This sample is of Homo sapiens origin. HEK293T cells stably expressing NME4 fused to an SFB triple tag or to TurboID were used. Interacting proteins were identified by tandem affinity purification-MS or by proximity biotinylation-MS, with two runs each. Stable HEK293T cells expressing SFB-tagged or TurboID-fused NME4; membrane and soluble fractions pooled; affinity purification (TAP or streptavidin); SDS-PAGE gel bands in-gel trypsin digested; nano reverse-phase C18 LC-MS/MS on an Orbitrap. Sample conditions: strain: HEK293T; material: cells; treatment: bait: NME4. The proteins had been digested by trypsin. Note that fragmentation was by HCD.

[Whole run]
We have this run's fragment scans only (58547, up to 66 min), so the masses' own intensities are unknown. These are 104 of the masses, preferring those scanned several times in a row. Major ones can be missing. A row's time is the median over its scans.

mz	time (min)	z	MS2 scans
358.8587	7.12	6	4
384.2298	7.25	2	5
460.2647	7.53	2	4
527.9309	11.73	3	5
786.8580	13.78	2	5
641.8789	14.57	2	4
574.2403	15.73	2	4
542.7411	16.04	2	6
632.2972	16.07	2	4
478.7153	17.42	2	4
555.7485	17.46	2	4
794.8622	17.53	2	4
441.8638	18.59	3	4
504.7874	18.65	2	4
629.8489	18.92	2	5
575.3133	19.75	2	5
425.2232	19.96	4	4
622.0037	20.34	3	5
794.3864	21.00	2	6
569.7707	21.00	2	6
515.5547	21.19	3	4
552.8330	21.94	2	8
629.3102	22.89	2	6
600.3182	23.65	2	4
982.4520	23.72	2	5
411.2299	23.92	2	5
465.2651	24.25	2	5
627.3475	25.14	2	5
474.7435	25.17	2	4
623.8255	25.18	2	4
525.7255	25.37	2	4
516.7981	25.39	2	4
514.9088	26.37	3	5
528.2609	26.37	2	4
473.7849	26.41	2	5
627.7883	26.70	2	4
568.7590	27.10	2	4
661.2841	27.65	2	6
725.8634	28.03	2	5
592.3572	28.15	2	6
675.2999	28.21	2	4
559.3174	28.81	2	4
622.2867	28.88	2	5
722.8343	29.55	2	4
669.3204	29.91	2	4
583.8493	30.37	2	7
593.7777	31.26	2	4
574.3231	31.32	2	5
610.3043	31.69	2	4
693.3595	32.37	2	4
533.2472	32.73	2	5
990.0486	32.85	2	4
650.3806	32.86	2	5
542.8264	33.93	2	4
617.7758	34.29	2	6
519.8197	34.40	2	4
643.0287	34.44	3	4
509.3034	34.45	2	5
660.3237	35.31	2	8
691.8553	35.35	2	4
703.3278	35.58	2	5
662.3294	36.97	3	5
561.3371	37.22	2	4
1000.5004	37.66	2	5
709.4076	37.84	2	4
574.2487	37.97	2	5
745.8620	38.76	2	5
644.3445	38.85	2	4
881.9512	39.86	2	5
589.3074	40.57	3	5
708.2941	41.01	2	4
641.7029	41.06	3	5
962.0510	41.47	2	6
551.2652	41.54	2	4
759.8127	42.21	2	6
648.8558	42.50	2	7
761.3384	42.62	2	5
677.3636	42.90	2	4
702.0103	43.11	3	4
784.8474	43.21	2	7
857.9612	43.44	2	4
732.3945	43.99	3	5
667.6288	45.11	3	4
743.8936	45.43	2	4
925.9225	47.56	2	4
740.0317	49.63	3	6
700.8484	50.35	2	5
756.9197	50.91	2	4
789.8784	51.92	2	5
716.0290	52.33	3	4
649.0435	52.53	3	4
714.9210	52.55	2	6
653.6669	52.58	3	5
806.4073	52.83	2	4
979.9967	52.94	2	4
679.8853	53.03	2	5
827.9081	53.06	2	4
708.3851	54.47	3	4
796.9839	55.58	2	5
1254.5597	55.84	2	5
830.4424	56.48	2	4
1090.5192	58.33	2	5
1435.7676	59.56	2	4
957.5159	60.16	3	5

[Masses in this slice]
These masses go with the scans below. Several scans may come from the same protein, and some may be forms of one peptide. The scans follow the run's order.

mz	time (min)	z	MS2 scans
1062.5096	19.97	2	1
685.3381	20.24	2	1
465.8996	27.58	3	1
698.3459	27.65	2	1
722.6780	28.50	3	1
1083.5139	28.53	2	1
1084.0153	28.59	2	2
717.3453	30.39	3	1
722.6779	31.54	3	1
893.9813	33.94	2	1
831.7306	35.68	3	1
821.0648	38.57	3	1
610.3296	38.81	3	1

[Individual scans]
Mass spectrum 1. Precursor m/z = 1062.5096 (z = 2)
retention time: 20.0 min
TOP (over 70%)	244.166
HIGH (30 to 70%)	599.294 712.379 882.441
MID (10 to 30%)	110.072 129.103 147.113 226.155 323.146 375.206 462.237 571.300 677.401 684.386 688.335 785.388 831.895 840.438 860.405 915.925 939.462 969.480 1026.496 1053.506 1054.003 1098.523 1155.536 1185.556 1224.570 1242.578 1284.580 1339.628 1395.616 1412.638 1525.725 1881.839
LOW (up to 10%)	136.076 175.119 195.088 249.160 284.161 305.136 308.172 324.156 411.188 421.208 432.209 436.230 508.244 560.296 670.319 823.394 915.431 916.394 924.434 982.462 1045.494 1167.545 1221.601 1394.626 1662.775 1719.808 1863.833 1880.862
Suggested sequence: LYQGHLQEESGPPPESMPK
P(correct): 0.99
Not ruled out: none in contention
Protein: Small ribosomal subunit protein mS40 (MRPS18B, Q9Y676)
Assigned peaks: [(147.113, "y1"), (244.166, "y2"), (375.206, "y3"), (688.335, "y6"), (785.388, "y7"), (882.441, "y8"), (939.462, "y9"), (1026.496, "y10"), (1155.536, "y11"), (1284.580, "y12"), (1412.638, "y13"), (1525.725, "y14"), (1719.808, "y16"), (860.405, "y16(2+)"), (924.434, "y17(2+)"), (462.237, "b4"), (599.294, "b5"), (712.379, "b6"), (840.438, "b7"), (969.480, "b8"), (1098.523, "b9"), (1185.556, "b10"), (1242.578, "b11"), (1339.628, "b12"), (670.319, "b12(2+)"), (1662.775, "b15"), (831.895, "b15(2+)"), (1880.862, "b17"), (129.103, "y1-H2O"), (226.155, "y2-H2O"), (1394.626, "y13-H2O"), (1395.616, "y13-NH3"), (915.431, "y17-H2O(2+)"), (915.925, "y17-NH3(2+)"), (1167.545, "b10-H2O"), (1224.570, "b11-H2O"), (1863.833, "b17-NH3"), (249.160, "a2"), (571.300, "a5"), (684.386, "a6"), (1053.506, "precursor-H2O(2+)"), (1054.003, "precursor-NH3(2+)"), (195.088, "internal-GH"), (308.172, "internal-GHL"), (323.146, "internal-QGH"), (324.156, "internal-PPE"), (411.188, "internal-PPES"), (421.208, "internal-PPPE"), (436.230, "internal-QGHL"), (508.244, "internal-PPPES"), (110.072, "immonium H"), (136.076, "immonium Y")]

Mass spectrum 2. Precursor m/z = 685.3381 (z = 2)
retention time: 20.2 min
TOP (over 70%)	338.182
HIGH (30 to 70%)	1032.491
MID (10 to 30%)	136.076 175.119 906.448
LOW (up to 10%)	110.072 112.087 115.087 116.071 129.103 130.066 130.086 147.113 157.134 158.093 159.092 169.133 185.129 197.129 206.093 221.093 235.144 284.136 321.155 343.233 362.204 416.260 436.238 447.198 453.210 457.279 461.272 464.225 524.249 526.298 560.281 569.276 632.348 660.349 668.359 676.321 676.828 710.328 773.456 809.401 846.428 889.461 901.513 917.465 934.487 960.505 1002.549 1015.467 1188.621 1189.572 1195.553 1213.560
Suggested sequence: YGSRPVWADYR
P(correct): 0.99
Not ruled out: none in contention
Protein: Small ribosomal subunit protein mS40 (MRPS18B, Q9Y676)
Assigned peaks: [(175.119, "y1"), (338.182, "y2"), (453.210, "y3"), (524.249, "y4"), (710.328, "y5"), (809.401, "y6"), (906.448, "y7"), (221.093, "b2"), (464.225, "b4"), (660.349, "b6"), (846.428, "b7"), (917.465, "b8"), (1032.491, "b9"), (1195.553, "b10"), (158.093, "y1-NH3"), (321.155, "y2-NH3"), (1189.572, "y10-NH3"), (447.198, "b4-NH3"), (1015.467, "b9-NH3"), (676.828, "precursor-NH3(2+)"), (169.133, "internal-PV-CO"), (197.129, "internal-PV"), (569.276, "internal-PVWAD"), (112.087, "immonium R-NH3"), (136.076, "immonium Y"), (159.092, "immonium W")]

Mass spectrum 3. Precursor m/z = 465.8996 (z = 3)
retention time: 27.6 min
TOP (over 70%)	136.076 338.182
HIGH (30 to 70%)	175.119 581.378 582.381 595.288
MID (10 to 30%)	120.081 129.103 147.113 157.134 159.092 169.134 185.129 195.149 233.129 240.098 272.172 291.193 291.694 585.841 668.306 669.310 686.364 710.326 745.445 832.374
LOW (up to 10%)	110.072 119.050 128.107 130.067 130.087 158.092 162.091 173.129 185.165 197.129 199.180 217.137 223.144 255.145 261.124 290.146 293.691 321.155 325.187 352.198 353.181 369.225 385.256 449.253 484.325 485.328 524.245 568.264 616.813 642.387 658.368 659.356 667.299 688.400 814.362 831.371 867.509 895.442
Suggested sequence: no reliable match

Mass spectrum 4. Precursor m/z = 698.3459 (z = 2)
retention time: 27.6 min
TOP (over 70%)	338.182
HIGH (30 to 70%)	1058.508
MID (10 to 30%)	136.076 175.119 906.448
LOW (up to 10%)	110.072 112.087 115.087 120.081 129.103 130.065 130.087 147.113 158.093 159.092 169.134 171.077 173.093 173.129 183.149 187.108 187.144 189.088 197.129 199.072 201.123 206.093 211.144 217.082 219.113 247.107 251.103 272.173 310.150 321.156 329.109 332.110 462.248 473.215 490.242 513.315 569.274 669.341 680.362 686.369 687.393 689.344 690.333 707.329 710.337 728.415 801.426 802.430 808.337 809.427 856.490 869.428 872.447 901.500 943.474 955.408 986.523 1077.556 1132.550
Against scan 2, this peptide measures about 26.02 Da heavier. The peaks in common include that scan's y1, y2, y5 and y7. Shifted by that mass: that scan's b2 to 247.107, b4 to 490.242, b6 to 686.369, b7 to 872.447, b8 to 943.474.
Suggested sequence: (+26)-YGSRPVWADYR
P(correct): 0.85
Not ruled out: none in contention
Protein: Small ribosomal subunit protein mS40 (MRPS18B, Q9Y676)
Assigned peaks: [(175.119, "y1"), (338.182, "y2"), (710.337, "y5"), (906.448, "y7"), (247.107, "b2"), (490.242, "b4"), (686.369, "b6"), (872.447, "b7"), (943.474, "b8"), (1058.508, "b9"), (158.093, "y1-NH3"), (321.156, "y2-NH3"), (1132.550, "y9-NH3"), (473.215, "b4-NH3"), (569.274, "b5-H2O"), (669.341, "b6-NH3"), (219.113, "a2"), (462.248, "a4"), (689.344, "precursor-H2O(2+)"), (169.134, "internal-PV-CO"), (197.129, "internal-PV"), (112.087, "immonium R-NH3"), (136.076, "immonium Y"), (159.092, "immonium W")]

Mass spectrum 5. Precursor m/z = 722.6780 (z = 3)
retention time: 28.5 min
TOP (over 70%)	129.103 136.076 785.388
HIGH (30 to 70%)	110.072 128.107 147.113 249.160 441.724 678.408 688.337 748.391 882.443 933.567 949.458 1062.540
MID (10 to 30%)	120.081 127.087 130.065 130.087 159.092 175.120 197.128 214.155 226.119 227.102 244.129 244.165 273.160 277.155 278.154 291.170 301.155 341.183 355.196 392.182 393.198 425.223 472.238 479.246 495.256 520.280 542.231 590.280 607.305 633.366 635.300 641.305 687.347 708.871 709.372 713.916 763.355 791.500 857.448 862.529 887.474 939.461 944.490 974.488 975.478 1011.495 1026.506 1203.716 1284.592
Suggested sequence: (ac)-LYQGHLQEESGPPPESMPK
P(correct): 0.30
Not ruled out: none in contention
Protein: Small ribosomal subunit protein mS40 (MRPS18B, Q9Y676), if the peptide is right
Assigned peaks: [(147.113, "y1"), (244.165, "y2"), (688.337, "y6"), (785.388, "y7"), (393.198, "y7(2+)"), (939.461, "y9"), (1026.506, "y10"), (763.355, "y14(2+)"), (641.305, "b5"), (882.443, "b7"), (441.724, "b7(2+)"), (1011.495, "b8"), (1284.592, "b11"), (129.103, "y1-H2O"), (130.087, "y1-NH3"), (301.155, "b2-H2O"), (128.107, "a1"), (291.170, "a2"), (227.102, "internal-PE"), (542.231, "internal-PPESM"), (110.072, "immonium H"), (136.076, "immonium Y")]

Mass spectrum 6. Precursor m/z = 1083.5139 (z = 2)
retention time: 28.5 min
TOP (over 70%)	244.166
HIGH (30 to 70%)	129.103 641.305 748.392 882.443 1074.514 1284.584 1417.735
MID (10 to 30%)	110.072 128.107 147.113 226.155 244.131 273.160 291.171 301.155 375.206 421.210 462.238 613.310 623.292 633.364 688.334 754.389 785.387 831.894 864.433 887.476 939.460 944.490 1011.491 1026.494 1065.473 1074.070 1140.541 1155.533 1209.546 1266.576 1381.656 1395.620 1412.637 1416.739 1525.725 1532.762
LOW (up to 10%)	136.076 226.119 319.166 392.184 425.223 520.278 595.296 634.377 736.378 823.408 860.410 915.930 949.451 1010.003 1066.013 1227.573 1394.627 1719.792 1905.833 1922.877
Relative to scan 1, the neutral mass is about 42.01 Da heavier. Recurring here: that scan's y7, y9, y10, y11, y13, y14, y16 and y16(2+). Moved by the same mass: scan 1's b5 to 641.305, b6 to 754.389, b7 to 882.443, b8 to 1011.491, b9 to 1140.541.
Suggested sequence: (ac)-LYQGHLQEESGPPPESMPK
P(correct): 0.85
Not ruled out: none in contention
Protein: Small ribosomal subunit protein mS40 (MRPS18B, Q9Y676)
Assigned peaks: [(147.113, "y1"), (244.166, "y2"), (375.206, "y3"), (462.238, "y4"), (688.334, "y6"), (785.387, "y7"), (939.460, "y9"), (1026.494, "y10"), (1155.533, "y11"), (1412.637, "y13"), (1525.725, "y14"), (831.894, "y15(2+)"), (1719.792, "y16"), (860.410, "y16(2+)"), (319.166, "b2"), (641.305, "b5"), (754.389, "b6"), (882.443, "b7"), (1011.491, "b8"), (1140.541, "b9"), (1227.573, "b10"), (1284.584, "b11"), (1381.656, "b12"), (1922.877, "b17"), (129.103, "y1-H2O"), (226.155, "y2-H2O"), (1394.627, "y13-H2O"), (1395.620, "y13-NH3"), (915.930, "y17-NH3(2+)"), (301.155, "b2-H2O"), (623.292, "b5-H2O"), (736.378, "b6-H2O"), (864.433, "b7-H2O"), (1209.546, "b10-H2O"), (1266.576, "b11-H2O"), (1905.833, "b17-NH3"), (128.107, "a1"), (291.171, "a2"), (613.310, "a5"), (1074.514, "precursor-H2O(2+)"), (421.210, "internal-PPPE"), (110.072, "immonium H"), (136.076, "immonium Y")]

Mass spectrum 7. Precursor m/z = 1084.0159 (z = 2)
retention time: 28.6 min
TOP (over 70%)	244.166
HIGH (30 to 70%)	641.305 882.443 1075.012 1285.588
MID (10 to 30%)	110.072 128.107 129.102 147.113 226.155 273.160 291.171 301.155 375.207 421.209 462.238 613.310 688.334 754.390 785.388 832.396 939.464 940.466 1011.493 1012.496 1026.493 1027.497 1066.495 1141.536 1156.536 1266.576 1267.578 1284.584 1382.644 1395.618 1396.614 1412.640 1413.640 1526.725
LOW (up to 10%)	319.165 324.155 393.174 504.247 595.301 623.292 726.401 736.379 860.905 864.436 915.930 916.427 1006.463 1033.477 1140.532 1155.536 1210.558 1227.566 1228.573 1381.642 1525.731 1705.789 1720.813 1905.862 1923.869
Suggested sequence: (carb)-LYQGHLQEESGPPPESMPK
P(correct): 0.30
Not ruled out: none in contention
Protein: Small ribosomal subunit protein mS40 (MRPS18B, Q9Y676), if the peptide is right
Assigned peaks: [(147.113, "y1"), (244.166, "y2"), (375.207, "y3"), (462.238, "y4"), (688.334, "y6"), (785.388, "y7"), (882.443, "y8"), (939.464, "y9"), (1026.493, "y10"), (1155.536, "y11"), (1284.584, "y12"), (1412.640, "y13"), (1525.731, "y14"), (1012.496, "b8"), (1141.536, "b9"), (1228.573, "b10"), (1285.588, "b11"), (1382.644, "b12"), (1705.789, "b15"), (1923.869, "b17"), (226.155, "y2-H2O"), (864.436, "y8-H2O"), (1266.576, "y12-H2O"), (1395.618, "y13-NH3"), (915.930, "y17-NH3(2+)"), (1210.558, "b10-H2O"), (1267.578, "b11-H2O"), (1905.862, "b17-H2O"), (129.102, "a1"), (1075.012, "precursor-H2O(2+)"), (324.155, "internal-PPE"), (421.209, "internal-PPPE"), (110.072, "immonium H"), (916.427, "y17-NH3(2+)+i"), (940.466, "y9+i"), (1027.497, "y10+i"), (1156.536, "y11+i"), (1396.614, "y13-NH3+i")]

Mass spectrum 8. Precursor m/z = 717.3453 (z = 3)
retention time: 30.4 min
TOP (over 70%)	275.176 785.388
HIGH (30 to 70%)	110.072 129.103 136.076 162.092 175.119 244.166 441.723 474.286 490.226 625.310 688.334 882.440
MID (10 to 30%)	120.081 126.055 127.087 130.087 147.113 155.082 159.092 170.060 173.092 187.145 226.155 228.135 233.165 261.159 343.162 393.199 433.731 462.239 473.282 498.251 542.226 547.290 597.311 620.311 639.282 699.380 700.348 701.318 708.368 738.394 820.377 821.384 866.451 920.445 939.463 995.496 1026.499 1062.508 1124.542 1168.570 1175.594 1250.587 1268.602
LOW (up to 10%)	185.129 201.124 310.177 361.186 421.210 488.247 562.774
Relative to scan 1, the neutral mass is about 26.01 Da heavier. Recurring here: that scan's y1, y2, y6, y7, y8, y9 and y10. Moved by the same mass: scan 1's b4 to 488.247, b5 to 625.310, b6 to 738.394, b7 to 866.451, b8 to 995.496.
Suggested sequence: (+26)-LYQGHLQEESGPPPESMPK
P(correct): 0.80
Not ruled out: none in contention
Protein: Small ribosomal subunit protein mS40 (MRPS18B, Q9Y676), if the peptide is right
Assigned peaks: [(147.113, "y1"), (244.166, "y2"), (462.239, "y4"), (688.334, "y6"), (785.388, "y7"), (393.199, "y7(2+)"), (882.440, "y8"), (441.723, "y8(2+)"), (939.463, "y9"), (1026.499, "y10"), (488.247, "b4"), (625.310, "b5"), (738.394, "b6"), (866.451, "b7"), (433.731, "b7(2+)"), (995.496, "b8"), (498.251, "b8(2+)"), (1124.542, "b9"), (562.774, "b9(2+)"), (1268.602, "b11"), (129.103, "y1-H2O"), (130.087, "y1-NH3"), (226.155, "y2-H2O"), (361.186, "b6-NH3(2+)"), (1250.587, "b11-H2O"), (275.176, "a2"), (597.311, "a5"), (127.087, "internal-GP-CO"), (155.082, "internal-GP"), (421.210, "internal-PPPE"), (542.226, "internal-PPESM"), (639.282, "internal-PPPESM"), (110.072, "immonium H"), (136.076, "immonium Y")]

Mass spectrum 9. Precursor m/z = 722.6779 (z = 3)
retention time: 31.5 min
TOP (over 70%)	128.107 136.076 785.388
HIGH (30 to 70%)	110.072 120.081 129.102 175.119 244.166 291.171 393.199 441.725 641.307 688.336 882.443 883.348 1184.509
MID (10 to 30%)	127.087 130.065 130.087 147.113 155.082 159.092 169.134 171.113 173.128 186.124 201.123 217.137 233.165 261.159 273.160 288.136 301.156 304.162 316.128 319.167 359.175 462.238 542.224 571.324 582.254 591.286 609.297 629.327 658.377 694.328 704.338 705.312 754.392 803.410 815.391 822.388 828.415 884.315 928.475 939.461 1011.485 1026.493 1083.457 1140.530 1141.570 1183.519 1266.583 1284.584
Same neutral mass as scan 6, at another charge, but 3 min later. Shared peaks include that scan's b11, y1, y2, y4, y6, y7, y9 and y10.
Suggested sequence: (ac)-LYQGHLQEESGPPPESMPK
P(correct): 0.85
Not ruled out: none in contention
Protein: Small ribosomal subunit protein mS40 (MRPS18B, Q9Y676)
Assigned peaks: [(147.113, "y1"), (244.166, "y2"), (462.238, "y4"), (591.286, "y5"), (688.336, "y6"), (785.388, "y7"), (393.199, "y7(2+)"), (939.461, "y9"), (1026.493, "y10"), (319.167, "b2"), (641.307, "b5"), (754.392, "b6"), (882.443, "b7"), (441.725, "b7(2+)"), (1011.485, "b8"), (1140.530, "b9"), (1284.584, "b11"), (129.102, "y1-H2O"), (130.087, "y1-NH3"), (301.156, "b2-H2O"), (1266.583, "b11-H2O"), (128.107, "a1"), (291.171, "a2"), (127.087, "internal-GP-CO"), (155.082, "internal-GP"), (542.224, "internal-PPESM"), (110.072, "immonium H"), (136.076, "immonium Y")]

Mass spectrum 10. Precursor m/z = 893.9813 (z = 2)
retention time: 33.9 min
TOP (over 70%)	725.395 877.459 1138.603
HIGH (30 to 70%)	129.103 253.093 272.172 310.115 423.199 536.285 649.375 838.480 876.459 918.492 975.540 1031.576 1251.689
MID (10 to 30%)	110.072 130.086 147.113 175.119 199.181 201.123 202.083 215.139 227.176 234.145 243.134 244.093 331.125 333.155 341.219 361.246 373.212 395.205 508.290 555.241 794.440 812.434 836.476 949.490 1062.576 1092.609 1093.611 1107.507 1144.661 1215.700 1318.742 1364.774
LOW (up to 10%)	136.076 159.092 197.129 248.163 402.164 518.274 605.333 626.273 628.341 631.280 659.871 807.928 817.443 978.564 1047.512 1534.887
Suggested sequence: DHGLLIYHIPQVEPR
P(correct): 0.99
Not ruled out: none in contention
Protein: Small ribosomal subunit protein mS40 (MRPS18B, Q9Y676)
Assigned peaks: [(175.119, "y1"), (272.172, "y2"), (628.341, "y5"), (725.395, "y6"), (838.480, "y7"), (975.540, "y8"), (1138.603, "y9"), (1251.689, "y10"), (1364.774, "y11"), (1534.887, "y13"), (836.476, "y14(2+)"), (253.093, "b2"), (310.115, "b3"), (423.199, "b4"), (536.285, "b5"), (649.375, "b6"), (812.434, "b7"), (949.490, "b8"), (1062.576, "b9"), (518.274, "b5-H2O"), (395.205, "a4"), (508.290, "a5"), (199.181, "internal-LL-CO"), (227.176, "internal-LL"), (110.072, "immonium H"), (136.076, "immonium Y")]

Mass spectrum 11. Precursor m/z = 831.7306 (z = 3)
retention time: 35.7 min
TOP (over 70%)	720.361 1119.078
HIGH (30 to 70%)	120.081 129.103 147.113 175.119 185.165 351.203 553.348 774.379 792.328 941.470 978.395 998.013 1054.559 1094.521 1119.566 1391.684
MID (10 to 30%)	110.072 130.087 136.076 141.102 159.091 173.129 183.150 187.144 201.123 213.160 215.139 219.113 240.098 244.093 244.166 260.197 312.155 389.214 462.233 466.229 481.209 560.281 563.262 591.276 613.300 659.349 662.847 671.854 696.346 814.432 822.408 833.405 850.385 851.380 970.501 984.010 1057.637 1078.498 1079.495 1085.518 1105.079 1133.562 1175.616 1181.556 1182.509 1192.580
Suggested sequence: APSEEDSLSSVPISPYKDEPW(diox)K
P(correct): 0.40
Not ruled out: none in contention
Protein: Small ribosomal subunit protein mS40 (MRPS18B, Q9Y676), if the peptide is right
Assigned peaks: [(147.113, "y1"), (462.233, "y3"), (591.276, "y4"), (1094.521, "y8"), (1181.556, "y9"), (1391.684, "y11"), (696.346, "y11(2+)"), (129.103, "y1-H2O"), (130.087, "y1-NH3"), (141.102, "a2"), (136.076, "immonium Y"), (159.091, "immonium W")]

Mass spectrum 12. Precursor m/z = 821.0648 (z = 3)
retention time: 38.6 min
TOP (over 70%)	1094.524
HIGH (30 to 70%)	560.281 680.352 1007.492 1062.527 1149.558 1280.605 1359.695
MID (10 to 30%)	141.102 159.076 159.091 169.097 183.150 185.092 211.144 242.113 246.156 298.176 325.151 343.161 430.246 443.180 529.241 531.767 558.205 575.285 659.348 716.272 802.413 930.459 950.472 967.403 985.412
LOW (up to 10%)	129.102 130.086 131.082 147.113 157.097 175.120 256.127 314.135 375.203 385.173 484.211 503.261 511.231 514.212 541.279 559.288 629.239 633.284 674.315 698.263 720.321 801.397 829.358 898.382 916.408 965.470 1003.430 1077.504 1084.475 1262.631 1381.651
Suggested sequence: APSEEDSLSSVPISPYKDEPWK
P(correct): 0.99
Not ruled out: none in contention
Protein: Small ribosomal subunit protein mS40 (MRPS18B, Q9Y676)
Assigned peaks: [(147.113, "y1"), (430.246, "y3"), (559.288, "y4"), (674.315, "y5"), (802.413, "y6"), (965.470, "y7"), (1062.527, "y8"), (531.767, "y8(2+)"), (1149.558, "y9"), (575.285, "y9(2+)"), (1262.631, "y10"), (1359.695, "y11"), (680.352, "y11(2+)"), (169.097, "b2"), (256.127, "b3"), (385.173, "b4"), (514.212, "b5"), (629.239, "b6"), (716.272, "b7"), (829.358, "b8"), (1003.430, "b10"), (129.102, "y1-H2O"), (130.086, "y1-NH3"), (541.279, "y4-H2O"), (1094.524, "y19-H2O(2+)"), (698.263, "b7-H2O"), (898.382, "b9-H2O"), (985.412, "b10-H2O"), (1084.475, "b11-H2O"), (1381.651, "b14-H2O"), (141.102, "a2"), (157.097, "internal-PS-CO"), (183.150, "internal-PI-CO"), (185.092, "internal-PS"), (211.144, "internal-PI"), (298.176, "internal-PIS"), (314.135, "internal-PSE"), (443.180, "internal-PSEE"), (558.205, "internal-PSEED"), (633.284, "internal-PYKDE"), (159.091, "immonium W")]

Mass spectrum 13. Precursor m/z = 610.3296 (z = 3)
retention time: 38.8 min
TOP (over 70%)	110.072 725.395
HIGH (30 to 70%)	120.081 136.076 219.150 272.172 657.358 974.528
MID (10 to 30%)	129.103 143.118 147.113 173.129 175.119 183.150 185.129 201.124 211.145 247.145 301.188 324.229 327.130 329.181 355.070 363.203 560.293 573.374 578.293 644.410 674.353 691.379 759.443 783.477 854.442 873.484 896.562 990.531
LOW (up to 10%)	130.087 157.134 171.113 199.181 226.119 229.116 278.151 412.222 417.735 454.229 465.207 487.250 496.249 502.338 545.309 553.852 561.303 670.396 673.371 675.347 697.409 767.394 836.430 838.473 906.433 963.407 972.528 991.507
Compared with scan 10, the neutral mass is about 42.02 Da heavier. Shared peaks include scan 10's y1, y2, y6 and y7. Shifted by that mass: scan 10's b4 to 465.207, b5 to 578.293, b6 to 691.379, b7 to 854.442, b8 to 991.507.
Suggested sequence: (ac)-DHGLLIYHIPQVEPR
P(correct): 0.55
Not ruled out: none in contention
Protein: Small ribosomal subunit protein mS40 (MRPS18B, Q9Y676), if the peptide is right
Assigned peaks: [(175.119, "y1"), (272.172, "y2"), (725.395, "y6"), (363.203, "y6(2+)"), (838.473, "y7"), (465.207, "b4"), (578.293, "b5"), (691.379, "b6"), (854.442, "b7"), (991.507, "b8"), (496.249, "b8(2+)"), (673.371, "b6-H2O"), (836.430, "b7-H2O"), (487.250, "b8-H2O(2+)"), (454.229, "internal-PQVE"), (110.072, "immonium H"), (136.076, "immonium Y")]

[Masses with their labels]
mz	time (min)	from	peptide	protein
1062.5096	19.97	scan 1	LYQGHLQEESGPPPESMPK	MRPS18B
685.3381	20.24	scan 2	YGSRPVWADYR	MRPS18B
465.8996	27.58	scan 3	unknown	-
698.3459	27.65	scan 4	(+26)-YGSRPVWADYR	MRPS18B
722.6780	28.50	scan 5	(ac)-LYQGHLQEESGPPPESMPK (only a guess)	MRPS18B, if the peptide is right
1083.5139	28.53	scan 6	(ac)-LYQGHLQEESGPPPESMPK	MRPS18B
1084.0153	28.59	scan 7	(carb)-LYQGHLQEESGPPPESMPK (only a guess)	MRPS18B, if the peptide is right
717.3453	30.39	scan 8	(+26)-LYQGHLQEESGPPPESMPK (uncertain)	MRPS18B, if the peptide is right
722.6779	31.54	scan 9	(ac)-LYQGHLQEESGPPPESMPK	MRPS18B
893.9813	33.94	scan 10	DHGLLIYHIPQVEPR	MRPS18B
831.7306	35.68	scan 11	APSEEDSLSSVPISPYKDEPW(diox)K (only a guess)	MRPS18B, if the peptide is right
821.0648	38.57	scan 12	APSEEDSLSSVPISPYKDEPWK	MRPS18B
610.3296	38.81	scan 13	(ac)-DHGLLIYHIPQVEPR (uncertain)	MRPS18B, if the peptide is right

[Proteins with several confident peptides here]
- Scans 1, 2, 4, 6, 9, 10 and 12: 4 peptides of Small ribosomal subunit protein mS40 (MRPS18B, Q9Y676). These scans cover residues 36-57, 68-78, 159-173 and 219-237 of its 258 residues. Scans 5, 7, 8, 11 and 13 may belong here too.